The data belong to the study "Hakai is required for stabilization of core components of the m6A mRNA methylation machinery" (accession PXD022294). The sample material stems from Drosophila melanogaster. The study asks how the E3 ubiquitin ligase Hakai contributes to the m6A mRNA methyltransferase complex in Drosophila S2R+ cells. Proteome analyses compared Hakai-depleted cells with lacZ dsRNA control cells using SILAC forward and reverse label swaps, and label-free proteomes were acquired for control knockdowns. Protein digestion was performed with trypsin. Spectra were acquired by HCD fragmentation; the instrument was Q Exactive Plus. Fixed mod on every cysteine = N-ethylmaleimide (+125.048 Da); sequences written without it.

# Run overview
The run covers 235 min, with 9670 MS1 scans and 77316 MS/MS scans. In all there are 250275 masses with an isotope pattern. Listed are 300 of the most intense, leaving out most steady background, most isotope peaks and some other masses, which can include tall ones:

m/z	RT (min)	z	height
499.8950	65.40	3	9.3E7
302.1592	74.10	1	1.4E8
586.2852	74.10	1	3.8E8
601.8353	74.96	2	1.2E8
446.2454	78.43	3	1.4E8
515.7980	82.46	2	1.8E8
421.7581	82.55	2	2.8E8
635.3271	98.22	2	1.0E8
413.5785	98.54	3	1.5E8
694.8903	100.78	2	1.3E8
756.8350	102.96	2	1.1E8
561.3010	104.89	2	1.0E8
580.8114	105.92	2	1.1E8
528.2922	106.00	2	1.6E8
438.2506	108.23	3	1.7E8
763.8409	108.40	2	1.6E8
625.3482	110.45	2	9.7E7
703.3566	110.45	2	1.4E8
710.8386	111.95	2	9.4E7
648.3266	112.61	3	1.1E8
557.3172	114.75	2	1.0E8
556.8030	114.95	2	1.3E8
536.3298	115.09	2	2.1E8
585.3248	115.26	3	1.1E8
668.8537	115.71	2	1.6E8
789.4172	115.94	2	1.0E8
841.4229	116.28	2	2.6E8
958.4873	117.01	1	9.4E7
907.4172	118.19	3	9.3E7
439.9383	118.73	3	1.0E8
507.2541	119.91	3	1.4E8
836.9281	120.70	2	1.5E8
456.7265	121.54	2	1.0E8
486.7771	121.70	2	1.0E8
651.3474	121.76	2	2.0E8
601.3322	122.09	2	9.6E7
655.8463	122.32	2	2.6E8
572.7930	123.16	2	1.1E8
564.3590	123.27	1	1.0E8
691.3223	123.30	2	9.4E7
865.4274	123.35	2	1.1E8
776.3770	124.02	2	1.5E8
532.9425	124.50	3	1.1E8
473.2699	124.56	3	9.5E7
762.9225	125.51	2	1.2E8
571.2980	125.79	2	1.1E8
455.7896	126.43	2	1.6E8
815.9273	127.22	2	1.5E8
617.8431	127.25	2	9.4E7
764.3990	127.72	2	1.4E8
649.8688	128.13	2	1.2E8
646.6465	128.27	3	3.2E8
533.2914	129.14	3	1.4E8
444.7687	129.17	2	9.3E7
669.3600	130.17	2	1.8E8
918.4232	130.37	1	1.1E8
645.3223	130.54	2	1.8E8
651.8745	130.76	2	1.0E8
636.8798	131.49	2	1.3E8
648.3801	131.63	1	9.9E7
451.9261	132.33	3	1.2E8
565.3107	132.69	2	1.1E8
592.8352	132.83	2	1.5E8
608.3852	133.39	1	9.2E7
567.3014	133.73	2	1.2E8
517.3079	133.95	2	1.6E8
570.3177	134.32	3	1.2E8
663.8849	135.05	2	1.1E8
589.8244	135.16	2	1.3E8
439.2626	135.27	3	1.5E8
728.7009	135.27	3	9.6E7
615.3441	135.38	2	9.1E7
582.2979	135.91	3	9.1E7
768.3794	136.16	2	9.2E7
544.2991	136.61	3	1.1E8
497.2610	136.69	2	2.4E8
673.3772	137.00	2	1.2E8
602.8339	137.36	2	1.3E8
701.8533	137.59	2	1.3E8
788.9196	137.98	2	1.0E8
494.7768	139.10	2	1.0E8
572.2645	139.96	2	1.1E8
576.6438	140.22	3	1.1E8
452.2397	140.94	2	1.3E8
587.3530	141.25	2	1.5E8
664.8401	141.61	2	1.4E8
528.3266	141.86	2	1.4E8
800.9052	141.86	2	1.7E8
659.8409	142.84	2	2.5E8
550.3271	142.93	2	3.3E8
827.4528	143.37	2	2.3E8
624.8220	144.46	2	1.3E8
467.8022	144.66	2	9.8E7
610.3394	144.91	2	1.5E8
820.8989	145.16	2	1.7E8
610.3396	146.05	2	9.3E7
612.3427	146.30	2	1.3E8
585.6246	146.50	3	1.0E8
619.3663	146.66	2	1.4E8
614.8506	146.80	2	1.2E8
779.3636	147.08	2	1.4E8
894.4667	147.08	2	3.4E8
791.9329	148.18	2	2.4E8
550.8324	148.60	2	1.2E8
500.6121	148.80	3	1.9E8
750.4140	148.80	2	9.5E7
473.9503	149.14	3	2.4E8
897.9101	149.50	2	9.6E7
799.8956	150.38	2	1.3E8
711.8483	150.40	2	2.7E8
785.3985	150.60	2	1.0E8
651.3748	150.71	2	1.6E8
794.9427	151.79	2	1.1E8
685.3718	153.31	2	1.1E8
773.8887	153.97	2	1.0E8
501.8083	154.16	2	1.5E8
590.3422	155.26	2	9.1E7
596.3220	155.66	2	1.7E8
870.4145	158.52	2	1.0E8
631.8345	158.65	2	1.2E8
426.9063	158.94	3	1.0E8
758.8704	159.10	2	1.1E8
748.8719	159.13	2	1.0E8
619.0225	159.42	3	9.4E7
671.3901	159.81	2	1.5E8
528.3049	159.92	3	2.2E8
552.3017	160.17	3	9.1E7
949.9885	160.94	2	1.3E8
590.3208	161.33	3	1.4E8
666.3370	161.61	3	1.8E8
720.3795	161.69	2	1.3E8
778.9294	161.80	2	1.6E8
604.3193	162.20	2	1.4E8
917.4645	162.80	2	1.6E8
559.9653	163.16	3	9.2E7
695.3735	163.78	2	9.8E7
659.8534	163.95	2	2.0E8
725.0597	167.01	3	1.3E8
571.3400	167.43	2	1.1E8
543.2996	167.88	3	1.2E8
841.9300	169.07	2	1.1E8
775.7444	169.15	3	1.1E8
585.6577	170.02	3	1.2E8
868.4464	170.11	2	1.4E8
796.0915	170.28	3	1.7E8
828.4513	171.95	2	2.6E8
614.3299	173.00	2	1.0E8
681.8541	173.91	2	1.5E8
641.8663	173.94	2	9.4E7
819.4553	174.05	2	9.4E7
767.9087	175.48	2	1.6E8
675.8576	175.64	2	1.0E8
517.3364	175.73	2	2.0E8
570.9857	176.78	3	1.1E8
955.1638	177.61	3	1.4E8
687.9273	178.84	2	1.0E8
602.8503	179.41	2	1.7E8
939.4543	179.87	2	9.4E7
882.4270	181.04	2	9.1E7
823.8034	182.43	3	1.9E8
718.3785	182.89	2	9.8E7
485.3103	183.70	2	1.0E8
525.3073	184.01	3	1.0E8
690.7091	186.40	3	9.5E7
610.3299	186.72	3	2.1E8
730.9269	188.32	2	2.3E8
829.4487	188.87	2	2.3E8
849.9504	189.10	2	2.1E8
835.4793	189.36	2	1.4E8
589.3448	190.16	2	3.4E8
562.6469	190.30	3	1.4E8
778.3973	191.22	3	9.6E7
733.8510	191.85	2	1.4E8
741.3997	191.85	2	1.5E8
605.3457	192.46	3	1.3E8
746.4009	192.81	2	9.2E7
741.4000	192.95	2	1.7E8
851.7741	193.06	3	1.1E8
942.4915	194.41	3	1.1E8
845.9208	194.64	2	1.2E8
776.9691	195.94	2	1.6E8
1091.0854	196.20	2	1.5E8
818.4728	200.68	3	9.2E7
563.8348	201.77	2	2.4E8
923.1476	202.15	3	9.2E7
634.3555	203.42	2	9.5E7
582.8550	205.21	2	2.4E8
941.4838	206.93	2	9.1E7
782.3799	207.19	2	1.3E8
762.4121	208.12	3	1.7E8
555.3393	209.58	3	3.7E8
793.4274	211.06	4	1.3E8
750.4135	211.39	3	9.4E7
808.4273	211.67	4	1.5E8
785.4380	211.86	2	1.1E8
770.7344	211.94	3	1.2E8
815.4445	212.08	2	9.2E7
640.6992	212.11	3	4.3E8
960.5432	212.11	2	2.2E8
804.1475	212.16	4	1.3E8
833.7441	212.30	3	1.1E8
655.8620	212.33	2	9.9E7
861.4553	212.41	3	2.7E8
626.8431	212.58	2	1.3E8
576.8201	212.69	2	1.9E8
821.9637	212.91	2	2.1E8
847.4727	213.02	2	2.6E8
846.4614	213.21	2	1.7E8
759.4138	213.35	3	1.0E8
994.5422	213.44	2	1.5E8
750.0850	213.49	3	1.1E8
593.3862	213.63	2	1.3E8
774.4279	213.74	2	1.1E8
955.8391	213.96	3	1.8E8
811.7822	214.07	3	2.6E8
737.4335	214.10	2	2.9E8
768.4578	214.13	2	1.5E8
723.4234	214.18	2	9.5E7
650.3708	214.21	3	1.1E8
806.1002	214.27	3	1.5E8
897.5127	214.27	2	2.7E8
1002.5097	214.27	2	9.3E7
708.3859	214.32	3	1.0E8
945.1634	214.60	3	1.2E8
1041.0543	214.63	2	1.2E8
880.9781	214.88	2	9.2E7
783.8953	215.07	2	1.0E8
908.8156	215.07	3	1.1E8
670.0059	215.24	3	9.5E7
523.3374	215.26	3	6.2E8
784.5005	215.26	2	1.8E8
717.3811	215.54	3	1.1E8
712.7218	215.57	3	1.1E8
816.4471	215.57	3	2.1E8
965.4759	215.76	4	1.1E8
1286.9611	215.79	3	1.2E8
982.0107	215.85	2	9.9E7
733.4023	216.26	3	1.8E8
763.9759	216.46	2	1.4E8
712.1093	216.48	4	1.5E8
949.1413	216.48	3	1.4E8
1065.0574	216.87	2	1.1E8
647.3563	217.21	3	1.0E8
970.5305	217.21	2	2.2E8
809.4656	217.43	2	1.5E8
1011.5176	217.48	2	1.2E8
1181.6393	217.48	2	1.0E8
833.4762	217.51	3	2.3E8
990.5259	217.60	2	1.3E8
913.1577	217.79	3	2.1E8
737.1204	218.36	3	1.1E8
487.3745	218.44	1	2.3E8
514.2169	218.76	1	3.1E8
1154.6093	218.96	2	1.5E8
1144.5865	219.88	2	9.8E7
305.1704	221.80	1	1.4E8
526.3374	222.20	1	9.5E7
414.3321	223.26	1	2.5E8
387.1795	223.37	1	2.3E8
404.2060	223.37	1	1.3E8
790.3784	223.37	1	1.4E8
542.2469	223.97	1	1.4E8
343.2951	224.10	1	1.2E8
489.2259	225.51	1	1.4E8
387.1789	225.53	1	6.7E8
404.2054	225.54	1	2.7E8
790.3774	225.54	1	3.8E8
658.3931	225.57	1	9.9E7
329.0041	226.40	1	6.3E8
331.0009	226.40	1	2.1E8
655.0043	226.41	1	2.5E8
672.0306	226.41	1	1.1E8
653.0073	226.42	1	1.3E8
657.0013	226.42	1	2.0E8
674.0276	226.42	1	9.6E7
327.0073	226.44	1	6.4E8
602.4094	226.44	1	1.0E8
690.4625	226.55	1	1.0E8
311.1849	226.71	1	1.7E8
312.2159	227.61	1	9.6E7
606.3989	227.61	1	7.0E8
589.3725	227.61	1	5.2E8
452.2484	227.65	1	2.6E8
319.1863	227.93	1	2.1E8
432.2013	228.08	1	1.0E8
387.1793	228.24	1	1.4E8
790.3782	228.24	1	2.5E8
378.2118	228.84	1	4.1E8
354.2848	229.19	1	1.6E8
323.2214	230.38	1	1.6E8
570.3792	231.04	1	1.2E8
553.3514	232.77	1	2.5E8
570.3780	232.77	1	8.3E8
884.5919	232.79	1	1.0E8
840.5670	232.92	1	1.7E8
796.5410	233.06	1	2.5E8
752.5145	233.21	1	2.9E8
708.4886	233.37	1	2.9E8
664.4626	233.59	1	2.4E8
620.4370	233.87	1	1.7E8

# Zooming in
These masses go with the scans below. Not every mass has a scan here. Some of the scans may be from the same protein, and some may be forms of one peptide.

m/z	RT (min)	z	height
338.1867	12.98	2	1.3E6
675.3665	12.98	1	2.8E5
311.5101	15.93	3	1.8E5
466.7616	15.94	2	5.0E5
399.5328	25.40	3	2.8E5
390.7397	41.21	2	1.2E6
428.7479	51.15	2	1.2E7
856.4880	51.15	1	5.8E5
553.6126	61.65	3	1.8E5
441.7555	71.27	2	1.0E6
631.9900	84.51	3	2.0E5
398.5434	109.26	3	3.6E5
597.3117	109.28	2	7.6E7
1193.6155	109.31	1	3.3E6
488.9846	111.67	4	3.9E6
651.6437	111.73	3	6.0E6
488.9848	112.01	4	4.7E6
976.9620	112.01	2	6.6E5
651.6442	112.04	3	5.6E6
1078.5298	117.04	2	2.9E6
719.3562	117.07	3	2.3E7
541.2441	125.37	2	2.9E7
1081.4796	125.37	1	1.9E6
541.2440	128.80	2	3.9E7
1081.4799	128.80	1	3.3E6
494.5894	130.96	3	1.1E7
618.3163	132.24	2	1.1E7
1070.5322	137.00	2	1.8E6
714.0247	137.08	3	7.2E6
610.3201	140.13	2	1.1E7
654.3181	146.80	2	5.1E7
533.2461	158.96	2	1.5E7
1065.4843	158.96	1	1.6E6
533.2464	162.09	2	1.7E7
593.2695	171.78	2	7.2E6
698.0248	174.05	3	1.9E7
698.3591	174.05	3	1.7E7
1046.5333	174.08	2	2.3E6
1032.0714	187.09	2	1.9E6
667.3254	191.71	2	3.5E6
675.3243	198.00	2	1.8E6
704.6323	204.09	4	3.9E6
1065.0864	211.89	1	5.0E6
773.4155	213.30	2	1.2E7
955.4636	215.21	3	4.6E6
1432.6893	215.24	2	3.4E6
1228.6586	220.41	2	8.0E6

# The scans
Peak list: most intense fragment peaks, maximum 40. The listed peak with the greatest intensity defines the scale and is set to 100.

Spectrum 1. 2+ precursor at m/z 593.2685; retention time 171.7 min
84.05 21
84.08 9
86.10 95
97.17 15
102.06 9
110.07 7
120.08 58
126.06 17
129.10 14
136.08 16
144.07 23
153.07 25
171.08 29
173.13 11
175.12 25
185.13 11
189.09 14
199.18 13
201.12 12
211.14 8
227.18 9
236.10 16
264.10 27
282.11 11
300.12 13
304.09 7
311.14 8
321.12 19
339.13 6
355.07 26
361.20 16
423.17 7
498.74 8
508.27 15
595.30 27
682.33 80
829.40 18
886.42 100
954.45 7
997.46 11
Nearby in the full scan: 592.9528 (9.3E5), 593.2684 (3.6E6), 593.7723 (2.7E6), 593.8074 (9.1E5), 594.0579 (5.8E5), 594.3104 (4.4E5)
Ions assigned: 886.42 y7; 682.33 y5; 120.08 imm. F; 595.30 y4; 175.12 y1; 144.07 a1; 84.05 imm. E-H2O; 829.40 y6; 361.20 y2; 508.27 y3; 300.12 b2; 997.46 y8-NH3; 282.11 b2-H2O; 102.06 imm. E; 498.74 y8-H2O(2+); 339.13 b3-H2O
Match: [+42.0106]-EQGFSSFWR
ID confidence: fairly confident
Next best: nothing close
Protein: ADP,ATP carrier protein (sesB, Q26365)

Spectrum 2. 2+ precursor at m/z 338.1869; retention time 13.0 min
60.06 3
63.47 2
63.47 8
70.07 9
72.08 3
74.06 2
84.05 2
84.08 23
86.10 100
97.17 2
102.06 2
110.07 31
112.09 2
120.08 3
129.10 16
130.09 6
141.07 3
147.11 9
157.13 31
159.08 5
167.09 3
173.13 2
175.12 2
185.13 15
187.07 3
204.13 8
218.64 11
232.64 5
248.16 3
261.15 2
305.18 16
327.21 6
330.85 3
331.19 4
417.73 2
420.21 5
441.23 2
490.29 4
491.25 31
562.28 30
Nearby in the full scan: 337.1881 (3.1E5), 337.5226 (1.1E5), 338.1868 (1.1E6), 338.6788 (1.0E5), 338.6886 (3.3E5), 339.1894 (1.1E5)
Ions assigned: 86.10 imm. L/I; 157.13 a2; 491.25 y5; 562.28 y6; 84.08 imm. K-NH3; 305.18 y3; 129.10 y1-H2O; 185.13 b2; 147.11 y1; 204.13 y2; 130.09 y1-NH3; 159.08 int. TG; 420.21 y4; 141.07 int. TG-H2O; 187.07 int. AD; 74.06 imm. T
Match: LAADTGK
ID confidence: confident
Next best: nothing close
Protein: ADP,ATP carrier protein (sesB, Q26365)

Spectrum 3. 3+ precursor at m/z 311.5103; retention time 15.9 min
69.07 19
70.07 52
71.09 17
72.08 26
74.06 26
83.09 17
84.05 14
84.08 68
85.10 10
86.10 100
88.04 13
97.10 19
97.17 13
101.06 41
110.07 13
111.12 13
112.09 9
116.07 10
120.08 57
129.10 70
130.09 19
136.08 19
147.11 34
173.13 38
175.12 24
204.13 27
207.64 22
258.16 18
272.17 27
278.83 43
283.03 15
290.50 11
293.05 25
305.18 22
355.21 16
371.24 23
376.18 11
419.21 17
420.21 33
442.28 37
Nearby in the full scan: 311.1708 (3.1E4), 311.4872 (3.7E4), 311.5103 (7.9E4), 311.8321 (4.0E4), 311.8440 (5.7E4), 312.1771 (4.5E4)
Compared with scan 2, this peptide measures about 257.15 Da heavier. Recurring here: that scan's y1, y2, y3 and y4. Moved by the same mass: that scan's b2 to 442.28 (b4 here).
Ions assigned: 86.10 imm. L/I; 129.10 y1-H2O; 84.08 imm. K-NH3; 442.28 b4; 147.11 y1; 420.21 y4; 204.13 y2; 74.06 y1(2+); 371.24 b3; 305.18 y3; 130.09 y1-NH3; 258.16 b2; 88.04 imm. D; 112.09 imm. R-NH3
Match: TRLAADTGK
ID confidence: confident
Next best: nothing close
Protein: ADP,ATP carrier protein (sesB, Q26365)

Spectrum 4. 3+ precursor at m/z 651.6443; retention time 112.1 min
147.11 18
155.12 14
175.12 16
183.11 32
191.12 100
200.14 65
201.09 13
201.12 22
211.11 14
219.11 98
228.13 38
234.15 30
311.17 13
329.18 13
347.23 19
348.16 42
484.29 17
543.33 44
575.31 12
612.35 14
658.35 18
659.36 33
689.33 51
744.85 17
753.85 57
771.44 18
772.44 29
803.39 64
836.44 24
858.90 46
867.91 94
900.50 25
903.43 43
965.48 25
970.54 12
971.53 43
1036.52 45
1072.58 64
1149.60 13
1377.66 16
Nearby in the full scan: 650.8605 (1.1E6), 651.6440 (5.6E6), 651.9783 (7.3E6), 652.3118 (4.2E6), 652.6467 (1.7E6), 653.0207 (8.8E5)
Ions assigned: 191.12 a2; 219.11 b2; 867.91 y14(2+); 803.39 y13(2+); 753.85 y12(2+); 689.33 y11(2+); 858.90 y14-H2O(2+); 1036.52 y9; 903.43 y15(2+); 348.16 b3; 183.11 int. LS-H2O; 234.15 y2; 965.48 y8; 836.44 y7; 201.12 int. LS; 347.23 y3; 147.11 y1; 744.85 y12-H2O(2+); 484.29 y4; 1377.66 y11; 612.35 y5; 201.09 int. AE; 1149.60 y10; 575.31 y10(2+)
Match: FAEVECLAESHQHLSK
ID confidence: confident
Next best: nothing close
Protein: Chromodomain-helicase-DNA-binding protein Mi-2 homolog (Mi-2, O97159)

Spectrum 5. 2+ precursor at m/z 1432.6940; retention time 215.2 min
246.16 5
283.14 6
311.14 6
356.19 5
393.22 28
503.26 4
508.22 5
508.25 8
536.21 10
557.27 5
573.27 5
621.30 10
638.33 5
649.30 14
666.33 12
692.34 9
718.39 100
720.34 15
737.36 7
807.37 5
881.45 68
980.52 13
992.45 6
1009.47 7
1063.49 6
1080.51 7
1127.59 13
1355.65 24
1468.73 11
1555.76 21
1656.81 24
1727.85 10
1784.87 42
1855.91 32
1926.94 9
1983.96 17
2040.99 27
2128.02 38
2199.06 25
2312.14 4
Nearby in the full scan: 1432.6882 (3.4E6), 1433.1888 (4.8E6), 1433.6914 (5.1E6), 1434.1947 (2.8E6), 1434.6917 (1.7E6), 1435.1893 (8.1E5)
Ions assigned: 718.39 y6; 881.45 y7; 1784.87 y15; 2128.02 y20; 1855.91 y16; 393.22 y3; 2040.99 y19; 2199.06 y21; 1355.65 y10; 1656.81 y13; 1555.76 y12; 720.34 b7-NH3; 649.30 b6-NH3; 1127.59 y9; 980.52 y8; 666.33 b6; 1468.73 y11; 1727.85 y14; 536.21 b5-NH3; 1926.94 y17; 508.25 y4; 737.36 b7; 1009.47 b11; 1080.51 b12; 311.14 b2; 283.14 a2; 1063.49 b12-NH3; 992.45 b11-NH3; 638.33 a6; 246.16 y2; 356.19 int. AGNL; 807.37 b8-NH3; 2312.14 y22
Match: YFAGNLASGGAAGATSLCFVYPLDFAR
ID confidence: confident
Next best: nothing close
Protein: ADP,ATP carrier protein (sesB, Q26365)

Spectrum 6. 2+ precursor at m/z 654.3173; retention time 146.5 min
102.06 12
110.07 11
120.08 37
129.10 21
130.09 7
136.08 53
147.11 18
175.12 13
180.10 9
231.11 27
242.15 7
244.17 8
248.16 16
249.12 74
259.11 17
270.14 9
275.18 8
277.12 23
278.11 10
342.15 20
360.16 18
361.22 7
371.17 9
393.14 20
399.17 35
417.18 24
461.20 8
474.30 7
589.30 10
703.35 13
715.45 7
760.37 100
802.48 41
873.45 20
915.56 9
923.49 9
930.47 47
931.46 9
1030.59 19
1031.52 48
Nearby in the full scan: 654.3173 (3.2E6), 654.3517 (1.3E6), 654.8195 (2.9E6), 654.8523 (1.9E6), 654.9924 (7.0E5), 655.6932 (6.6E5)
Ions assigned: 760.37 y6; 249.12 a2; 1031.52 y9; 930.47 y8; 120.08 imm. F; 417.18 b4-H2O; 277.12 b2; 129.10 y1-H2O; 873.45 y7; 360.16 b3-H2O; 147.11 y1; 259.11 b2-H2O; 248.16 y2; 703.35 y5; 102.06 a1; 589.30 y4; 130.09 y1-NH3
Match: EFTGLGNCLTK
ID confidence: confident
Next best: nothing close
Protein: ADP,ATP carrier protein (sesB, Q26365)

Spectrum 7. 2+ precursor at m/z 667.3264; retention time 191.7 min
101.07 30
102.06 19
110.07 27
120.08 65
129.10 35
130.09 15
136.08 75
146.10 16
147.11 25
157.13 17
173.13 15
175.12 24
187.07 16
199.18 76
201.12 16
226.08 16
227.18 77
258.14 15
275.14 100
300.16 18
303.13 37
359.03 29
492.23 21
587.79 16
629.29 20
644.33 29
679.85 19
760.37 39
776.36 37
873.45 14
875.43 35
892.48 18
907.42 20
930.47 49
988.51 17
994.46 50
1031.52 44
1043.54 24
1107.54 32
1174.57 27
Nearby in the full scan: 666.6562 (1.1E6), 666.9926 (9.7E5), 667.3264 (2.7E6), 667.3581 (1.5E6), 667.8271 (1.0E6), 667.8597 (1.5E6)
Relative to scan 6, this peptide measures about 26.02 Da heavier. Recurring here: that scan's y1, y6, y7, y8 and y9. Moved by the same mass: that scan's b2 to 303.13.
Ions assigned: 275.14 a2; 120.08 imm. F; 930.47 y8; 1031.52 y9; 760.37 y6; 303.13 b2; 129.10 y1-H2O; 147.11 y1; 102.06 imm. E; 130.09 y1-NH3; 873.45 y7
Match: [+26.0157]-EFTGLGNCLTK
ID confidence: fairly confident
Next best: nothing close
Protein: ADP,ATP carrier protein (sesB, Q26365)

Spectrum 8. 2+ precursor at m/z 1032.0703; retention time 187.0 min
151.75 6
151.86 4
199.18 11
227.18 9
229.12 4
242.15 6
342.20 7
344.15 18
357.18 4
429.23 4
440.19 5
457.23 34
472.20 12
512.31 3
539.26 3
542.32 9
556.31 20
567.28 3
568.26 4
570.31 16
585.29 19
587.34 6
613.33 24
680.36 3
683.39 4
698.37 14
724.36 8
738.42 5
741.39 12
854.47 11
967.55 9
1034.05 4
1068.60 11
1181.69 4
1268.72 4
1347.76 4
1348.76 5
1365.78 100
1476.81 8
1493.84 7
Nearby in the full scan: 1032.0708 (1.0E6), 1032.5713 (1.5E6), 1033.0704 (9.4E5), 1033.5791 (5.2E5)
Ions assigned: 1365.78 y14; 457.23 b4; 613.33 y7; 556.31 y6; 344.15 int. IDD; 570.31 b5; 698.37 b6; 741.39 y8; 472.20 int. DDLQ; 1068.60 y11; 199.18 a2; 854.47 y9; 967.55 y10; 227.18 b2; 542.32 a5; 724.36 y8-NH3; 1476.81 y15-NH3; 1493.84 y15; 342.20 b3; 242.15 int. LQ; 738.42 y15-H2O(2+); 1348.76 y14-NH3; 1181.69 y12; 1347.76 y14-H2O; 683.39 y14(2+); 357.18 int. DLQ; 429.23 a4; 229.12 int. ID; 1268.72 y13; 512.31 int. PSLTL; 680.36 b6-H2O
Match: IIDDLQPSLTLIQGPPGTGK
ID confidence: confident
Next best: nothing close
Protein: Senataxin, isoform B (Setx, B7Z0D7)

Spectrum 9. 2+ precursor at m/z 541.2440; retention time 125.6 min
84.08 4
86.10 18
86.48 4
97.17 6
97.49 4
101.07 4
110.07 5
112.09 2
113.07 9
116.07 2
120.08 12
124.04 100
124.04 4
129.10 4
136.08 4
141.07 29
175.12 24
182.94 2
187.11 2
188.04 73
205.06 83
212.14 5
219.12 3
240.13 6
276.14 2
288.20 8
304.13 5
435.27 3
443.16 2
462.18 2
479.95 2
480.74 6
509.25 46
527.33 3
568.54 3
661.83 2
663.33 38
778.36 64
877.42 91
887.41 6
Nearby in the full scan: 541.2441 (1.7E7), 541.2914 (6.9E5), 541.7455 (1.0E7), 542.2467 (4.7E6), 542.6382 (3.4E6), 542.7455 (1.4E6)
Ions assigned: 877.42 y6; 205.06 b2; 778.36 y5; 509.25 parent-CH4SO(2+); 663.33 y4; 141.07 b2-CH4SO; 175.12 y1; 86.10 imm. L/I; 120.08 imm. F; 288.20 y2; 240.13 b3-CH4SO; 304.13 b3; 435.27 y3; 443.16 int. VDC; 112.09 imm. R-NH3; 276.14 a3
Match: GM[+15.9949]VDCFIR
ID confidence: confident
Next best: nothing close
Protein: ADP,ATP carrier protein (sesB, Q26365)

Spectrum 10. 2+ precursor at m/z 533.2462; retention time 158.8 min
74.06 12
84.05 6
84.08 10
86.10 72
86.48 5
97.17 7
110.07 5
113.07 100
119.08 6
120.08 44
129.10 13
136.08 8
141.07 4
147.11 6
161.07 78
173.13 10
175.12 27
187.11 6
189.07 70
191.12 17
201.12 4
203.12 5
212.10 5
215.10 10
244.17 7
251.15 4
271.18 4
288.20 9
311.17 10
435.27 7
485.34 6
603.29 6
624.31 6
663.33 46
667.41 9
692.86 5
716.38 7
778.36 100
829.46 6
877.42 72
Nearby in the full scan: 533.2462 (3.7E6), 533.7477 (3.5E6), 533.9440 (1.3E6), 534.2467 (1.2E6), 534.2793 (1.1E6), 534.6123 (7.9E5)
Compared with scan 9, this peptide measures about 16.00 Da lighter. Shared peaks include that scan's y1, y2, y3, y4, y5 and y6. Moved by the same mass: scan 9's b2 to 189.07.
Ions assigned: 778.36 y5; 161.07 a2; 877.42 y6; 86.10 imm. L/I; 189.07 b2; 663.33 y4; 120.08 imm. F; 175.12 y1; 215.10 int. VD; 288.20 y2; 435.27 y3; 187.11 int. VD-CO; 271.18 y2-NH3
Match: GMVDCFIR
ID confidence: confident
Next best: nothing close
Protein: ADP,ATP carrier protein (sesB, Q26365)

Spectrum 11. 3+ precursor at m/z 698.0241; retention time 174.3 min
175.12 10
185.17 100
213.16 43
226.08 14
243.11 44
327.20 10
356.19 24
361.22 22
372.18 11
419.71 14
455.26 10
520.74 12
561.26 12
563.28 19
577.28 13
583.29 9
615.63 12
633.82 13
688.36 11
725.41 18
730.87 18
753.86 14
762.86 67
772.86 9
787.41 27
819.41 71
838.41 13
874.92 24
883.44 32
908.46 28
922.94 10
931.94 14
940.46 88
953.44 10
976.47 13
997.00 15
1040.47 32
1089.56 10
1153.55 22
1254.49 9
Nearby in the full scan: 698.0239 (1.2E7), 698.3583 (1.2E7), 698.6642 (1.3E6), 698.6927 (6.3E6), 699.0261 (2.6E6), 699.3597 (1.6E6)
Ions assigned: 185.17 a2; 940.46 y16(2+); 819.41 y14(2+); 762.86 y13(2+); 243.11 int. NQ; 213.16 b2; 1040.47 y9; 883.44 y15(2+); 908.46 y16-CH4SO(2+); 787.41 y14-CH4SO(2+); 356.19 int. LNQ; 874.92 y15-NH3(2+); 1153.55 y10; 361.22 y3; 563.28 y5; 730.87 y13-CH4SO(2+); 997.00 y17(2+); 753.86 y13-H2O(2+); 419.71 y7(2+); 931.94 y16-NH3(2+); 633.82 y11(2+); 976.47 y9-CH4SO; 838.41 y7; 577.28 y10(2+); 520.74 y9(2+); 372.18 int. LEE; 175.12 y1; 455.26 b4; 1089.56 y10-CH4SO; 327.20 b3; 953.44 y8
Match: VLNQLEELLSDM[+15.9949]KSDVSR
ID confidence: confident
Next best: nothing close
Protein: Chromodomain-helicase-DNA-binding protein Mi-2 homolog (Mi-2, O97159)

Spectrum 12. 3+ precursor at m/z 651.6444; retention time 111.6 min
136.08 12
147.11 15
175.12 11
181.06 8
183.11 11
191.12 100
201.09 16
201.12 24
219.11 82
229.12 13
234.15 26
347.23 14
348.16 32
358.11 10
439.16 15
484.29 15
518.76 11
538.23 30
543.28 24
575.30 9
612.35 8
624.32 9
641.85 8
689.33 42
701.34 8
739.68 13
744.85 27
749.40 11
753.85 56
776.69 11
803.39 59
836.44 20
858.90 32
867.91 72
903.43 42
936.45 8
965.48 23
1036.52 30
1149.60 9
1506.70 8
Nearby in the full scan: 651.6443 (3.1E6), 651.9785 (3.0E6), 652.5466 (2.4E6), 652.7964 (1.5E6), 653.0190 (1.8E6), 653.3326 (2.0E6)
The same precursor as scan 4 and at about the same time. The peaks in common include that scan's y9, y10, y10(2+), y11(2+), y12(2+), y13(2+), y14(2+) and y15(2+).
Ions assigned: 191.12 a2; 219.11 b2; 867.91 y14(2+); 803.39 y13(2+); 753.85 y12(2+); 903.43 y15(2+); 689.33 y11(2+); 348.16 b3; 858.90 y14-H2O(2+); 1036.52 y9; 744.85 y12-H2O(2+); 234.15 y2; 201.12 int. LS; 965.48 y8; 836.44 y7; 201.09 int. AE; 484.29 y4; 147.11 y1; 347.23 y3; 229.12 int. EV; 518.76 y9(2+); 183.11 int. LS-H2O; 749.40 y6; 358.11 int. EC; 1149.60 y10; 575.30 y10(2+); 1506.70 y12; 612.35 y5
Match: FAEVECLAESHQHLSK
ID confidence: confident
Next best: nothing close
Protein: Chromodomain-helicase-DNA-binding protein Mi-2 homolog (Mi-2, O97159)

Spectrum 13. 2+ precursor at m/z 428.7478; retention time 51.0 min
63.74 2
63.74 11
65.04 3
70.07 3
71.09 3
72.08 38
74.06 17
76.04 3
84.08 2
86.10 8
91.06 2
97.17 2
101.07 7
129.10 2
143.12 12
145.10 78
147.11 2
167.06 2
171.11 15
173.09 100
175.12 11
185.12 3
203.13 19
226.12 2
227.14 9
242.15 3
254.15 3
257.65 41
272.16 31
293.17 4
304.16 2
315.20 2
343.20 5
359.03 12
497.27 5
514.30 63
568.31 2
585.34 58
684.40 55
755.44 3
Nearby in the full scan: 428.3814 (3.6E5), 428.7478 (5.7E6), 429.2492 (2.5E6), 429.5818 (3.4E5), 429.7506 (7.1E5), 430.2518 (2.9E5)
Ions assigned: 173.09 b2; 145.10 a2; 514.30 y4; 585.34 y5; 684.40 y6; 257.65 y4(2+); 72.08 imm. V; 272.16 b3; 74.06 a1; 171.11 int. AV; 143.12 int. AV-CO; 175.12 y1; 86.10 imm. L/I; 343.20 b4; 497.27 y4-NH3; 293.17 y5(2+); 70.07 imm. P; 755.44 y7; 242.15 int. AVA; 254.15 b3-H2O; 315.20 a4; 304.16 y2; 568.31 y5-NH3
Match: TAVAPIER
ID confidence: confident
Next best: nothing close
Protein: ADP,ATP carrier protein (sesB, Q26365)

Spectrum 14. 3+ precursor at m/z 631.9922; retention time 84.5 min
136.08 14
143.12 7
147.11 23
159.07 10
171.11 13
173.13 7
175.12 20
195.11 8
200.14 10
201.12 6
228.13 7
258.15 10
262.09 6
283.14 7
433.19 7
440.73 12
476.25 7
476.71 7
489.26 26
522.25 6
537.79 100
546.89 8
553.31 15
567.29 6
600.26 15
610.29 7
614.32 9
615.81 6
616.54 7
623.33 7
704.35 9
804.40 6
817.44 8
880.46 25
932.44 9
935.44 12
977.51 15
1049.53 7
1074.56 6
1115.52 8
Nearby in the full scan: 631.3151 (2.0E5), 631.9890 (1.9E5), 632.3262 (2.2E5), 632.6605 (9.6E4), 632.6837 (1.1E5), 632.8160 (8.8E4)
Ions assigned: 175.12 y1; 136.08 imm. Y; 200.14 a2; 704.35 y5; 817.44 y6; 433.19 b7(2+); 228.13 b2; 567.29 y4
Match: LNEHQENIVLHTYQR
ID confidence: fairly confident
Next best: nothing close
Protein: Senataxin, isoform B (Setx, B7Z0D7)

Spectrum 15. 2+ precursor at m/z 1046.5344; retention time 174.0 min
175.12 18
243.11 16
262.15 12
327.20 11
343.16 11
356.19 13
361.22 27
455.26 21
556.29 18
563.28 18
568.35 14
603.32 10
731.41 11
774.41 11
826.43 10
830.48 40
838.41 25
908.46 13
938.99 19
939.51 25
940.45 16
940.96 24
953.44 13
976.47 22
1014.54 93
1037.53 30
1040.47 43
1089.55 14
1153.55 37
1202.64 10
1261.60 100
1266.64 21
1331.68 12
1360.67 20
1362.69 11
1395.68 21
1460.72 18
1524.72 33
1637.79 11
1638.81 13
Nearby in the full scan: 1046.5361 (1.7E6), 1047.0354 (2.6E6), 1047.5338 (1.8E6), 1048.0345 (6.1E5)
The same neutral mass as scan 11, in a different charge state and at about the same time. Shared peaks include scan 11's b4, y1, y3, y5, y7, y8, y9 and y10.
Ions assigned: 1014.54 parent-CH4SO(2+); 1040.47 y9; 1153.55 y10; 1524.72 y13; 1037.53 parent-H2O(2+); 361.22 y3; 838.41 y7; 976.47 y9-CH4SO; 455.26 b4; 1395.68 y12; 1266.64 y11; 563.28 y5; 1460.72 y13-CH4SO; 175.12 y1; 243.11 int. NQ; 568.35 b5; 1089.55 y10-CH4SO; 953.44 y8; 356.19 int. LNQ; 1638.81 y14 iso1; 1331.68 y12-CH4SO; 262.15 y2; 327.20 b3; 1637.79 y14; 774.41 y7-CH4SO; 1202.64 y11-CH4SO; 826.43 b7
Match: VLNQLEELLSDM[+15.9949]KSDVSR
ID confidence: confident
Next best: nothing close
Protein: Chromodomain-helicase-DNA-binding protein Mi-2 homolog (Mi-2, O97159)

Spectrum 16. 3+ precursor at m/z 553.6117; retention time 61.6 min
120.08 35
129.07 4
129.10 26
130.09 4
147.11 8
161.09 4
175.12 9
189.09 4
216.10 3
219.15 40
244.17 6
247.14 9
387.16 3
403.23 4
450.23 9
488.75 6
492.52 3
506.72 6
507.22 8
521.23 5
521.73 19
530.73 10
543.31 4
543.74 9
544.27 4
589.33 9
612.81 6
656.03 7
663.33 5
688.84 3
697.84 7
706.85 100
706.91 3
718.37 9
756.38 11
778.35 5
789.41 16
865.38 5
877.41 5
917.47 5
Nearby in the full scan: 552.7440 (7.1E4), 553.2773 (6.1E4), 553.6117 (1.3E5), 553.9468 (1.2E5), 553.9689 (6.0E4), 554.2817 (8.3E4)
Ions assigned: 706.85 y13(2+); 219.15 a2; 120.08 imm. F; 129.10 y1-H2O; 756.38 y14(2+); 247.14 b2; 147.11 y1; 697.84 y13-H2O(2+); 612.81 y11(2+); 663.33 y12(2+); 877.41 b8-NH3; 161.09 int. ST-CO; 130.09 y1-NH3; 189.09 int. ST
Match: FVSTTSRDELSTTSK
ID confidence: fairly confident
Next best: nothing close
Protein: Senataxin, isoform B (Setx, B7Z0D7)

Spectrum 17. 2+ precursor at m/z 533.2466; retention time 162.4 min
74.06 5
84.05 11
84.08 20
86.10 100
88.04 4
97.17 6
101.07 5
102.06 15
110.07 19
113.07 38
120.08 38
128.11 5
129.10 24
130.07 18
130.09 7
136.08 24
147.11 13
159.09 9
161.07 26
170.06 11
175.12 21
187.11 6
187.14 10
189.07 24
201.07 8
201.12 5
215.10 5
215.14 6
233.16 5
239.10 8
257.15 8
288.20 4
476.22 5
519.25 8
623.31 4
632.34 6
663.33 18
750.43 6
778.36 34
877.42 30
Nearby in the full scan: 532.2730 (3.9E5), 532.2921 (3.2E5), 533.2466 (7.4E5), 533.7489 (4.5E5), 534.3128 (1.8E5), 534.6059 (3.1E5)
Same precursor as scan 10, but 4 min later. Recurring here: scan 10's b2, y1, y2, y4, y5 and y6.
Ions assigned: 86.10 imm. L/I; 120.08 imm. F; 778.36 y5; 877.42 y6; 161.07 a2; 189.07 b2; 175.12 y1; 663.33 y4; 187.11 int. VD-CO; 215.10 int. VD; 288.20 y2; 88.04 imm. D
Match: GMVDCFIR
ID confidence: confident
Next best: nothing close
Protein: ADP,ATP carrier protein (sesB, Q26365)

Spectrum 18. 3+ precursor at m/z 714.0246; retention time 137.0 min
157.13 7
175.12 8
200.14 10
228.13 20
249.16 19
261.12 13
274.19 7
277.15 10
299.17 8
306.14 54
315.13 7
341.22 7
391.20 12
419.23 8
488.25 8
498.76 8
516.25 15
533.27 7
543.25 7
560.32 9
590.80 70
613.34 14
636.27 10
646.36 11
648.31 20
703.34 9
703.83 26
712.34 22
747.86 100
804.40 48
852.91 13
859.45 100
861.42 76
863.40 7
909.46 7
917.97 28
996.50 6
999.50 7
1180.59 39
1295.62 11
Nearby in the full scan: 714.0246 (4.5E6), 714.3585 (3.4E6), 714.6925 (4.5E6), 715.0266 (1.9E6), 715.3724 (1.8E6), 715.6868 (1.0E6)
Ions assigned: 747.86 y14(2+); 859.45 y8; 861.42 y16(2+); 590.80 y11(2+); 306.14 b3; 804.40 y15(2+); 1180.59 y11; 917.97 y17(2+); 703.83 y13-NH3(2+); 712.34 y13(2+); 228.13 int. LN; 648.31 y12(2+); 249.16 int. YL-CO; 516.25 b5-NH3; 852.91 y16-NH3(2+); 391.20 int. YLN; 1295.62 y12; 646.36 b6; 200.14 int. LN-CO; 277.15 int. YL; 703.34 y13-H2O(2+); 560.32 y5; 419.23 b4; 498.76 y9(2+); 299.17 int. NLA; 175.12 y1; 533.27 b5; 315.13 int. AQD; 341.22 int. LNL; 909.46 y17-NH3(2+); 999.50 y18(2+); 996.50 y9
Match: AAYLNLAQDPSHPAMSLNAR
ID confidence: confident
Next best: nothing close
Protein: Chromodomain-helicase-DNA-binding protein Mi-2 homolog (Mi-2, O97159)

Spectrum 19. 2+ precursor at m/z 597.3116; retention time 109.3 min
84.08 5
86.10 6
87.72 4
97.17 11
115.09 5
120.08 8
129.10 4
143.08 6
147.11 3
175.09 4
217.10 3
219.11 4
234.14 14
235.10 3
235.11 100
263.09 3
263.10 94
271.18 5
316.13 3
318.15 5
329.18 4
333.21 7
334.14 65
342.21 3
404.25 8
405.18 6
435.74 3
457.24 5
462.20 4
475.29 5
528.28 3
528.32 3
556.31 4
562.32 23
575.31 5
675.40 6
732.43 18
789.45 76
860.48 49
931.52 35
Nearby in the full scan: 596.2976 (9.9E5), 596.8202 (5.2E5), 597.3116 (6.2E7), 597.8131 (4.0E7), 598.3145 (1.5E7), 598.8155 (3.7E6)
Ions assigned: 235.11 a2; 263.10 b2; 789.45 y9; 334.14 b3; 860.48 y10; 931.52 y11; 562.32 y6; 732.43 y8; 234.14 y2; 120.08 imm. F; 404.25 y4; 333.21 y3; 86.10 imm. L/I; 143.08 int. AA; 675.40 y7; 405.18 b4; 115.09 int. AA-CO; 475.29 y5; 84.08 imm. K-NH3; 462.20 b5; 219.11 int. FA; 329.18 int. GISA; 129.10 y1-H2O; 316.13 b3-H2O; 147.11 y1
Match: DFAAGGISAAVSK
ID confidence: confident
Next best: nothing close
Protein: ADP,ATP carrier protein (sesB, Q26365)

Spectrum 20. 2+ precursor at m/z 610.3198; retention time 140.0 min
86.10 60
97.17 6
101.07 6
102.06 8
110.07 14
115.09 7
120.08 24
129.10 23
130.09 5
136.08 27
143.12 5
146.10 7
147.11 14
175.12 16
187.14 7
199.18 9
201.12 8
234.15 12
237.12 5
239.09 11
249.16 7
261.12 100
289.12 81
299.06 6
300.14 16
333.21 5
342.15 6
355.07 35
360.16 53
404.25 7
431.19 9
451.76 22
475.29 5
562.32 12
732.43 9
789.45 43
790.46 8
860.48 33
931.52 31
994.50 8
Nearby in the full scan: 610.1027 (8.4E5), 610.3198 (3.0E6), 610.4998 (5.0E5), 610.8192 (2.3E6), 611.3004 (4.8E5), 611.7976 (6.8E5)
Against scan 19, this peptide measures about 26.02 Da heavier. Recurring here: that scan's y3, y4, y5, y6, y8, y9, y10 and y11. Moved by the same mass: scan 19's b2 to 289.12, b3 to 360.16, b4 to 431.19.
Ions assigned: 261.12 a2; 289.12 b2; 86.10 imm. L/I; 360.16 b3; 789.45 y9; 860.48 y10; 931.52 y11; 120.08 imm. F; 129.10 y1-H2O; 147.11 y1; 562.32 y6; 234.15 y2; 431.19 b4; 732.43 y8; 201.12 int. IS; 404.25 y4; 342.15 b3-H2O; 333.21 y3; 130.09 y1-NH3; 475.29 y5
Match: [+26.0157]-DFAAGGISAAVSK
ID confidence: leaning
Next best: nothing close
Protein: ADP,ATP carrier protein (sesB, Q26365), if the peptide is right

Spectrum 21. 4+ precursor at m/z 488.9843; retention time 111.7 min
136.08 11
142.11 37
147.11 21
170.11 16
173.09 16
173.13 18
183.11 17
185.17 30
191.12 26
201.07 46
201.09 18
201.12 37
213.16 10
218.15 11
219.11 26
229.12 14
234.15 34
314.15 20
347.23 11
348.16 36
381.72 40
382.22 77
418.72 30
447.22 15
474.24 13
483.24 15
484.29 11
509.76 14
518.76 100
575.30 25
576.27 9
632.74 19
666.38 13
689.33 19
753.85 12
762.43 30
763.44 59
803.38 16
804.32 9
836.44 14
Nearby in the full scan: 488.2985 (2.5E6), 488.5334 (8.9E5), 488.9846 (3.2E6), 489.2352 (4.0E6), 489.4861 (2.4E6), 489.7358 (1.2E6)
The same neutral mass as scan 4, in a different charge state and at about the same time. Shared peaks include that scan's y2, y3, y4, y7, y10(2+), y11(2+), y12(2+) and y13(2+).
Ions assigned: 518.76 y9(2+); 201.12 int. LS; 348.16 b3; 234.15 y2; 418.72 y7(2+); 219.11 b2; 191.12 a2; 575.30 y10(2+); 147.11 y1; 689.33 y11(2+); 201.09 int. AE; 173.13 int. LS-CO; 183.11 int. LS-H2O; 173.09 int. AE-CO; 803.38 y13(2+); 483.24 y8(2+); 447.22 b4; 836.44 y7; 509.76 y9-H2O(2+); 229.12 int. EV; 474.24 y8-H2O(2+); 753.85 y12(2+); 484.29 y4; 347.23 y3; 576.27 b5; 804.32 b6
Match: FAEVECLAESHQHLSK
ID confidence: confident
Next best: nothing close
Protein: Chromodomain-helicase-DNA-binding protein Mi-2 homolog (Mi-2, O97159)

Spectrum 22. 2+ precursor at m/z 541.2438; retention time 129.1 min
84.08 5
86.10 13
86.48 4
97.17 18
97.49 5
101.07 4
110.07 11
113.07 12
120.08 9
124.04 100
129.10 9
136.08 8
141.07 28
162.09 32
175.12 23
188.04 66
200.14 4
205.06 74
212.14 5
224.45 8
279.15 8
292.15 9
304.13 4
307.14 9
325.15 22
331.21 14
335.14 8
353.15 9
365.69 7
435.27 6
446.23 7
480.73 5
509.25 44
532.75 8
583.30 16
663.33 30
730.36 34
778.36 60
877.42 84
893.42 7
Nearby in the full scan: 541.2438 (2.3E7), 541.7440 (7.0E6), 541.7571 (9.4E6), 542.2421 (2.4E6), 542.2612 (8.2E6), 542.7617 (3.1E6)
Same precursor as scan 9, but 3 min later. The peaks in common include that scan's b2, b3, y1, y3, y4, y5 and y6.
Ions assigned: 877.42 y6; 205.06 b2; 778.36 y5; 509.25 parent-CH4SO(2+); 663.33 y4; 141.07 b2-CH4SO; 175.12 y1; 86.10 imm. L/I; 120.08 imm. F; 435.27 y3; 304.13 b3
Match: GM[+15.9949]VDCFIR
ID confidence: confident
Next best: nothing close
Protein: ADP,ATP carrier protein (sesB, Q26365)

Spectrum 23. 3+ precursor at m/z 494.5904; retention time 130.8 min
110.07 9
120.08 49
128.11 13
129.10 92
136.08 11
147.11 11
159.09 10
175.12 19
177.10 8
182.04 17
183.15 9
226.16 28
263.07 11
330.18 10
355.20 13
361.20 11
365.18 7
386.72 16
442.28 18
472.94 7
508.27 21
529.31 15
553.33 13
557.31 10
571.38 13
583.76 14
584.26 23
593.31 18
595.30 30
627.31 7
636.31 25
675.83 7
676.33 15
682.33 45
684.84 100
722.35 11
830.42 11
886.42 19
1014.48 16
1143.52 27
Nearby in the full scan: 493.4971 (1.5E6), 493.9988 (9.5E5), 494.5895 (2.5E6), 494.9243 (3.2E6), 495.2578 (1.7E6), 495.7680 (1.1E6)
Relative to scan 1, the neutral mass is about 296.23 Da heavier. Shared peaks include that scan's y1, y2, y3, y4, y5 and y7.
Ions assigned: 684.84 y11(2+); 120.08 imm. F; 682.33 y5; 595.30 y4; 226.16 int. PK; 1143.52 y9; 636.31 y10(2+); 508.27 y3; 886.42 y7; 175.12 y1; 1014.48 y8; 676.33 y11-NH3(2+); 355.20 int. PKE; 361.20 y2; 159.09 imm. W; 183.15 a2; 627.31 y10-H2O(2+); 675.83 y11-H2O(2+)
Match: IPKEQGFSSFWR
ID confidence: confident
Next best: nothing close
Protein: ADP,ATP carrier protein (sesB, Q26365)

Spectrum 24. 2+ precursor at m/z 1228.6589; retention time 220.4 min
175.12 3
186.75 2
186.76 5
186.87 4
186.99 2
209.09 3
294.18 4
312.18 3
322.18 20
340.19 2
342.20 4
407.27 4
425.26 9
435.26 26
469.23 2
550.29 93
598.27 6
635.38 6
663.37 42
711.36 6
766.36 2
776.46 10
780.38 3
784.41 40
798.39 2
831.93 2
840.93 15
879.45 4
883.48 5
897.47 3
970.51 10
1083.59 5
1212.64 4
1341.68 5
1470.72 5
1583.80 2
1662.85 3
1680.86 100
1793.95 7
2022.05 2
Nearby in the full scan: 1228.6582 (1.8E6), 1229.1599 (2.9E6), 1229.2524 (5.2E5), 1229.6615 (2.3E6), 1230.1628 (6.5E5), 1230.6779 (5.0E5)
Ions assigned: none
Match: no confident match

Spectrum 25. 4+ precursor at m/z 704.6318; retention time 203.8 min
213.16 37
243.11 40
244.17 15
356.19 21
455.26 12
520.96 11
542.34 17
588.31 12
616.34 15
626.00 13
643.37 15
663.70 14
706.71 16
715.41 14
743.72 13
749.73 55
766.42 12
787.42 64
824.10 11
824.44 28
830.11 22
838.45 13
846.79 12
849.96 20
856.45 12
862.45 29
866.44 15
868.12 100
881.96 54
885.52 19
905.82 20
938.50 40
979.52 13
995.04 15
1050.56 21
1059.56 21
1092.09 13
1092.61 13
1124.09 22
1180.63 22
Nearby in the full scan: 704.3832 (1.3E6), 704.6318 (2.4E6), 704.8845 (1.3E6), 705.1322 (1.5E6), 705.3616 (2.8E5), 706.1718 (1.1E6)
Ions assigned: 868.12 y23(3+); 787.42 y21(3+); 749.73 y20(3+); 881.96 y16(2+); 243.11 int. NQ; 938.50 y17(2+); 213.16 b2; 1124.09 y20(2+); 830.11 y22(3+); 1180.63 y21(2+); 1050.56 y19-H2O(2+); 1059.56 y19(2+); 356.19 int. LNQ; 905.82 y24(3+); 849.96 y16-CH4SO(2+); 542.34 y10(2+); 706.71 y19(3+); 995.04 y18(2+); 643.37 y12(2+); 663.70 y18(3+); 626.00 y17(3+); 1092.09 y20-CH4SO(2+); 838.45 y15(2+); 588.31 y16(3+); 455.26 b4; 520.96 y14(3+)
Match: VLNQLEELLSDM[+15.9949]KSDVSRLPATLAR as its M+1 isotope
ID confidence: confident
Next best: nothing close
Protein: Chromodomain-helicase-DNA-binding protein Mi-2 homolog (Mi-2, O97159)

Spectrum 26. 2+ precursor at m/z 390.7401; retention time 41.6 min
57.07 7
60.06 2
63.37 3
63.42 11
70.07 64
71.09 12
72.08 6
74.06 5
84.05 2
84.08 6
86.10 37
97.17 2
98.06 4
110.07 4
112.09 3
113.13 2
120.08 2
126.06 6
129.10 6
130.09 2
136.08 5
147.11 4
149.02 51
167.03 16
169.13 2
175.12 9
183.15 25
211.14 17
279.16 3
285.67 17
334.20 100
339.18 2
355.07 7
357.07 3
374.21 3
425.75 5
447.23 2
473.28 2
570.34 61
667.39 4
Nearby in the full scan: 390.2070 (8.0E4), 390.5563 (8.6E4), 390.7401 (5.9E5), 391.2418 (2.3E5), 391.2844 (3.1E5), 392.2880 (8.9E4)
Ions assigned: 334.20 y6(2+); 70.07 imm. P; 570.34 y5; 86.10 imm. L/I; 183.15 a2; 211.14 b2; 285.67 y5(2+); 175.12 y1; 72.08 imm. V; 667.39 y6; 374.21 y3; 112.09 imm. R-NH3; 473.28 y4; 84.05 imm. Q-NH3
Match: IPPVAQR
ID confidence: confident
Next best: nothing close
Protein: Chromodomain-helicase-DNA-binding protein Mi-2 homolog (Mi-2, O97159)

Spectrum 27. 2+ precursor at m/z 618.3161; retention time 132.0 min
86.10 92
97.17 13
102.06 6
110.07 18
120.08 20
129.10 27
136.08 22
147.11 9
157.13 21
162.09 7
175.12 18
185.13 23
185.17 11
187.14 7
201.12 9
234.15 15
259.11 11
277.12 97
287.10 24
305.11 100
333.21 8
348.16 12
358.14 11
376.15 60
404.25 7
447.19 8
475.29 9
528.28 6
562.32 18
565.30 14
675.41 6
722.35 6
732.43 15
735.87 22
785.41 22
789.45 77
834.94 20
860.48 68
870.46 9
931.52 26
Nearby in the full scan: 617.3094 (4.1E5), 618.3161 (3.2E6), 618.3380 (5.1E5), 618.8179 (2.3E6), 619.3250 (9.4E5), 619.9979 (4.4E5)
Compared with scan 19, the neutral mass is about 42.01 Da heavier. Shared peaks include scan 19's y4, y5, y6, y7, y8, y9, y10 and y11. Shifted by that mass: scan 19's b2 to 305.11, b3 to 376.15, b4 to 447.19.
Ions assigned: 305.11 b2; 277.12 a2; 86.10 imm. L/I; 789.45 y9; 860.48 y10; 376.15 b3; 129.10 y1-H2O; 931.52 y11; 287.10 b2-H2O; 120.08 imm. F; 562.32 y6; 732.43 y8; 234.15 y2; 348.16 a3; 358.14 b3-H2O; 147.11 y1; 475.29 y5; 201.12 int. IS; 447.19 b4; 333.21 y3; 404.25 y4; 675.41 y7
Match: [+42.0106]-DFAAGGISAAVSK
ID confidence: leaning
Next best: nothing close
Protein: ADP,ATP carrier protein (sesB, Q26365), if the peptide is right

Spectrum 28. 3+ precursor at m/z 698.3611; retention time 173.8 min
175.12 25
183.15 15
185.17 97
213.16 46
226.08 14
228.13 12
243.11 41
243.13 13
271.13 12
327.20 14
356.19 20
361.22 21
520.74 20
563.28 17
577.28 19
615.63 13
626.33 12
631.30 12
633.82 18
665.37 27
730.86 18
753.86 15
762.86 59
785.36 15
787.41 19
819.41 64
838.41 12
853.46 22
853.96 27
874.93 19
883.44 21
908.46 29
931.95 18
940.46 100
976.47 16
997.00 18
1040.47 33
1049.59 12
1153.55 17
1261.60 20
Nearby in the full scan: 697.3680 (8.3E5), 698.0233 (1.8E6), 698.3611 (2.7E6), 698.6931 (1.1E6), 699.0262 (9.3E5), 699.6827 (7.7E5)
Ions assigned: 940.46 y16(2+); 185.17 a2; 819.41 y14(2+); 762.86 y13(2+); 213.16 b2; 243.11 int. NQ; 1040.47 y9; 908.46 y16-CH4SO(2+); 175.12 y1; 361.22 y3; 883.44 y15(2+); 356.19 int. LNQ; 520.74 y9(2+); 874.93 y15-NH3(2+); 787.41 y14-CH4SO(2+); 577.28 y10(2+); 730.86 y13-CH4SO(2+); 931.95 y16-NH3(2+); 997.00 y17(2+); 633.82 y11(2+); 1153.55 y10; 563.28 y5; 976.47 y9-CH4SO; 753.86 y13-H2O(2+); 327.20 b3; 243.13 int. LE; 838.41 y7; 228.13 int. LN
Match: VLNQLEELLSDM[+15.9949]KSDVSR as its M+1 isotope
ID confidence: confident
Next best: nothing close
Protein: Chromodomain-helicase-DNA-binding protein Mi-2 homolog (Mi-2, O97159)

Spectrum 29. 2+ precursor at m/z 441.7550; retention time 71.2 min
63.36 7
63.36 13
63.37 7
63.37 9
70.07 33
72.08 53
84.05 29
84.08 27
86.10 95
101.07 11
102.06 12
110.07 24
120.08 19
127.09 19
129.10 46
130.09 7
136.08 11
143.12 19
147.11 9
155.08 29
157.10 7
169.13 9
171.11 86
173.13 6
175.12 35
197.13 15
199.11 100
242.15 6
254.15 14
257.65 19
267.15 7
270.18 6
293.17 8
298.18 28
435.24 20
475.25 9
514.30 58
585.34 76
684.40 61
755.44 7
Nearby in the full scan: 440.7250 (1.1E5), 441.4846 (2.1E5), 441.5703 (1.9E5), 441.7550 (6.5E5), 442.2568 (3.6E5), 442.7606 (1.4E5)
Compared with scan 13, this peptide measures about 26.01 Da heavier. Recurring here: scan 13's y1, y4, y4(2+), y5, y5(2+), y6 and y7. Shifted by that mass: scan 13's b2 to 199.11, b3 to 298.18.
Ions assigned: 199.11 b2; 86.10 imm. L/I; 171.11 a2; 585.34 y5; 684.40 y6; 514.30 y4; 72.08 imm. V; 175.12 y1; 70.07 imm. P; 84.05 imm. E-H2O; 298.18 b3; 257.65 y4(2+); 102.06 imm. E; 293.17 y5(2+); 755.44 y7; 270.18 a3; 242.15 int. AVA
Match: [+26.0157]-TAVAPIER
ID confidence: leaning
Next best: nothing close
Protein: ADP,ATP carrier protein (sesB, Q26365), if the peptide is right

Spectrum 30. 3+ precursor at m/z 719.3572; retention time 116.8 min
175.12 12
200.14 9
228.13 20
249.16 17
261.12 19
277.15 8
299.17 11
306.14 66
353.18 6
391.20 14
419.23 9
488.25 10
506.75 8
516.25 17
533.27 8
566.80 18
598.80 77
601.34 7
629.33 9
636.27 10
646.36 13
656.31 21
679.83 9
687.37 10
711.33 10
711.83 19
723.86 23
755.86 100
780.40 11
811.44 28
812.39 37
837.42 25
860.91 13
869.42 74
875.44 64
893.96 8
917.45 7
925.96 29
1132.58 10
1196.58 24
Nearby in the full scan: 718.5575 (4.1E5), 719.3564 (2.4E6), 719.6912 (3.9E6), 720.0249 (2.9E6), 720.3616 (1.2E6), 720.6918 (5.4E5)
Against scan 18, this peptide measures about 16.00 Da heavier. The peaks in common include that scan's b3, b4, b5, b6 and y1. Shifted by that mass, divided by the ion's charge: scan 18's y8 to 875.44, y9(2+) to 506.75, y11 to 1196.58, y11(2+) to 598.80, y12(2+) to 656.31.
Ions assigned: 755.86 y14(2+); 598.80 y11(2+); 869.42 y16(2+); 306.14 b3; 875.44 y8; 812.39 y15(2+); 925.96 y17(2+); 811.44 y8-CH4SO; 837.42 y16-CH4SO(2+); 1196.58 y11; 723.86 y14-CH4SO(2+); 656.31 y12(2+); 228.13 int. LN; 711.83 y13-NH3(2+); 566.80 y11-CH4SO(2+); 516.25 b5-NH3; 249.16 int. YL-CO; 391.20 int. YLN; 860.91 y16-NH3(2+); 646.36 b6; 175.12 y1; 780.40 y15-CH4SO(2+); 299.17 int. NLA; 1132.58 y11-CH4SO; 711.33 y13-H2O(2+); 419.23 b4; 200.14 int. LN-CO; 629.33 b6-NH3; 277.15 int. YL; 506.75 y9(2+); 893.96 y17-CH4SO(2+); 533.27 b5; 917.45 y17-NH3(2+)
Match: AAYLNLAQDPSHPAM[+15.9949]SLNAR
ID confidence: fairly confident
Next best: nothing close
Protein: Chromodomain-helicase-DNA-binding protein Mi-2 homolog (Mi-2, O97159)

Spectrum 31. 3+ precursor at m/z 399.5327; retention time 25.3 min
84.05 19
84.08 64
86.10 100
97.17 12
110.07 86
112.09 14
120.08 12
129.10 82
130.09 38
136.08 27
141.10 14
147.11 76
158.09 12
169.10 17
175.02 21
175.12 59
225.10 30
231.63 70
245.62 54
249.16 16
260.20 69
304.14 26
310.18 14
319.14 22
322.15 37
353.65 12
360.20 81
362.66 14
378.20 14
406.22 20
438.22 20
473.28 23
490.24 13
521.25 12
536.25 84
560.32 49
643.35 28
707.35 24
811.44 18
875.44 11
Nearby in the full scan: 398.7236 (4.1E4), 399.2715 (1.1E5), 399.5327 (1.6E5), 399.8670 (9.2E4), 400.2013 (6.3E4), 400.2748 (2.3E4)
Ions assigned: 86.10 imm. L/I; 110.07 imm. H; 360.20 y3; 175.12 y1; 245.62 b5(2+); 560.32 y5; 322.15 b3; 225.10 int. SH; 643.35 y6-CH4SO; 304.14 b3-H2O; 707.35 y6; 473.28 y4; 319.14 b6(2+); 406.22 y8-CH4SO(2+); 438.22 y8(2+); 811.44 y8-CH4SO; 169.10 int. PA; 141.10 int. PA-CO; 112.09 imm. R-NH3; 378.20 parent-CH4SO(3+); 362.66 b7(2+); 490.24 b5; 353.65 b7-H2O(2+); 158.09 y1-NH3; 875.44 y8
Match: PSHPAM[+15.9949]SLNAR
ID confidence: confident
Next best: nothing close
Protein: Chromodomain-helicase-DNA-binding protein Mi-2 homolog (Mi-2, O97159)

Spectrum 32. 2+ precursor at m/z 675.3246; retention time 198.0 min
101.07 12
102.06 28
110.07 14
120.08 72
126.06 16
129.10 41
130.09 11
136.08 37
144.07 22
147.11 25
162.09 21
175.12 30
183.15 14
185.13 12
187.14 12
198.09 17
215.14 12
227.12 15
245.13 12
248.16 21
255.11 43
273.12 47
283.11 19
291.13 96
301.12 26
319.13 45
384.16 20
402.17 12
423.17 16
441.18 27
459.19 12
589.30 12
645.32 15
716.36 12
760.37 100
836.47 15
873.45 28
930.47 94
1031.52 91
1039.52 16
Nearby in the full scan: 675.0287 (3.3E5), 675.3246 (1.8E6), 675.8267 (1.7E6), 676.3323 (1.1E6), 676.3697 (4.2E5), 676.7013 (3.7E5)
Relative to scan 6, the neutral mass is about 42.01 Da heavier. The peaks in common include scan 6's y1, y2, y4, y6, y7, y8 and y9. Shifted by that mass: scan 6's b2 to 319.13.
Ions assigned: 760.37 y6; 291.13 a2; 930.47 y8; 1031.52 y9; 120.08 imm. F; 319.13 b2; 129.10 y1-H2O; 873.45 y7; 102.06 imm. E; 301.12 b2-H2O; 147.11 y1; 144.07 a1; 248.16 y2; 187.14 int. LT-CO; 459.19 b4-H2O; 589.30 y4; 215.14 int. LT; 402.17 b3-H2O; 130.09 y1-NH3
Match: [+42.0106]-EFTGLGNCLTK
ID confidence: leaning
Next best: nothing close
Protein: ADP,ATP carrier protein (sesB, Q26365), if the peptide is right

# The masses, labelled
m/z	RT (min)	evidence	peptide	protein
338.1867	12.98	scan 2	LAADTGK	sesB
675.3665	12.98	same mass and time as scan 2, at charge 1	LAADTGK	sesB
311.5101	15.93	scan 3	TRLAADTGK	sesB
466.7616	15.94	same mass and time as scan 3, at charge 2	TRLAADTGK	sesB
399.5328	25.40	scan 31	PSHPAM[+15.9949]SLNAR	Mi-2
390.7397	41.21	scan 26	IPPVAQR	Mi-2
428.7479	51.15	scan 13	TAVAPIER	sesB
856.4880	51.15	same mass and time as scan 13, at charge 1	TAVAPIER	sesB
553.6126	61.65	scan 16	FVSTTSRDELSTTSK	Setx
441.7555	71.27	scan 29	[+26.0157]-TAVAPIER (uncertain)	sesB, if the peptide is right
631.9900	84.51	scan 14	LNEHQENIVLHTYQR	Setx
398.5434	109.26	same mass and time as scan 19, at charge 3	DFAAGGISAAVSK	sesB
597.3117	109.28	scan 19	DFAAGGISAAVSK	sesB
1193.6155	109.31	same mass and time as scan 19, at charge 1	DFAAGGISAAVSK	sesB
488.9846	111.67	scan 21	FAEVECLAESHQHLSK	Mi-2
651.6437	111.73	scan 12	FAEVECLAESHQHLSK	Mi-2
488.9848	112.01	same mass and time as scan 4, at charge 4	FAEVECLAESHQHLSK	Mi-2
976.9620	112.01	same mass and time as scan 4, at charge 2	FAEVECLAESHQHLSK	Mi-2
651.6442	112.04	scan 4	FAEVECLAESHQHLSK	Mi-2
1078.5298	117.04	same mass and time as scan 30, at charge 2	AAYLNLAQDPSHPAM[+15.9949]SLNAR	Mi-2
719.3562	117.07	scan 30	AAYLNLAQDPSHPAM[+15.9949]SLNAR	Mi-2
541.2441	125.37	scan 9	GM[+15.9949]VDCFIR	sesB
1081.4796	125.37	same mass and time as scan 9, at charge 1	GM[+15.9949]VDCFIR	sesB
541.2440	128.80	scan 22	GM[+15.9949]VDCFIR	sesB
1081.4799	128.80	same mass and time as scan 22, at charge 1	GM[+15.9949]VDCFIR	sesB
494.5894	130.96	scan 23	IPKEQGFSSFWR	sesB
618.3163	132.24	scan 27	[+42.0106]-DFAAGGISAAVSK (uncertain)	sesB, if the peptide is right
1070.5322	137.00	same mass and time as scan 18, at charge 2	AAYLNLAQDPSHPAMSLNAR	Mi-2
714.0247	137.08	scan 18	AAYLNLAQDPSHPAMSLNAR	Mi-2
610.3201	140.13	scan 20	[+26.0157]-DFAAGGISAAVSK (uncertain)	sesB, if the peptide is right
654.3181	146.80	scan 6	EFTGLGNCLTK	sesB
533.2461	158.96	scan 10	GMVDCFIR	sesB
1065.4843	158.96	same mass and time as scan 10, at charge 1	GMVDCFIR	sesB
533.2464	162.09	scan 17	GMVDCFIR	sesB
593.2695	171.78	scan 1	[+42.0106]-EQGFSSFWR	sesB
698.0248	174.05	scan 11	VLNQLEELLSDM[+15.9949]KSDVSR	Mi-2
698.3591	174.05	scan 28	VLNQLEELLSDM[+15.9949]KSDVSR as its M+1 isotope	Mi-2
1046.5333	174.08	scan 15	VLNQLEELLSDM[+15.9949]KSDVSR	Mi-2
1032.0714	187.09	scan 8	IIDDLQPSLTLIQGPPGTGK	Setx
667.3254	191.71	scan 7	[+26.0157]-EFTGLGNCLTK	sesB
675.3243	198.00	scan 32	[+42.0106]-EFTGLGNCLTK (uncertain)	sesB, if the peptide is right
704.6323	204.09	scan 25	VLNQLEELLSDM[+15.9949]KSDVSRLPATLAR as its M+1 isotope	Mi-2
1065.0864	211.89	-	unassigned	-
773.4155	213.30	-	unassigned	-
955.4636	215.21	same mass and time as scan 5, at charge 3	YFAGNLASGGAAGATSLCFVYPLDFAR	sesB
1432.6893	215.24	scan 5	YFAGNLASGGAAGATSLCFVYPLDFAR	sesB
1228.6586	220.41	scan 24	unassigned	-

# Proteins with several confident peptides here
- Scans 1, 2, 3, 5, 6, 7, 9, 10, 13, 17, 19, 22 and 23: 9 peptides of ADP,ATP carrier protein (sesB, Q26365). These scans cover residues 26-46, 68-87, 127-162 and 167-177 of its 312 residues. Scans 20, 27, 29 and 32 may belong here too.
- Scans 4, 11, 12, 15, 18, 21, 25, 26, 28, 30 and 31: 6 peptides of Chromodomain-helicase-DNA-binding protein Mi-2 homolog (Mi-2, O97159). These scans cover residues 1832-1867 and 1883-1914 of its 1982 residues.
- Scans 8, 14 and 16: 3 peptides of Senataxin, isoform B (Setx, B7Z0D7). These scans cover residues 512-526 and 1172-1206 of its 1676 residues.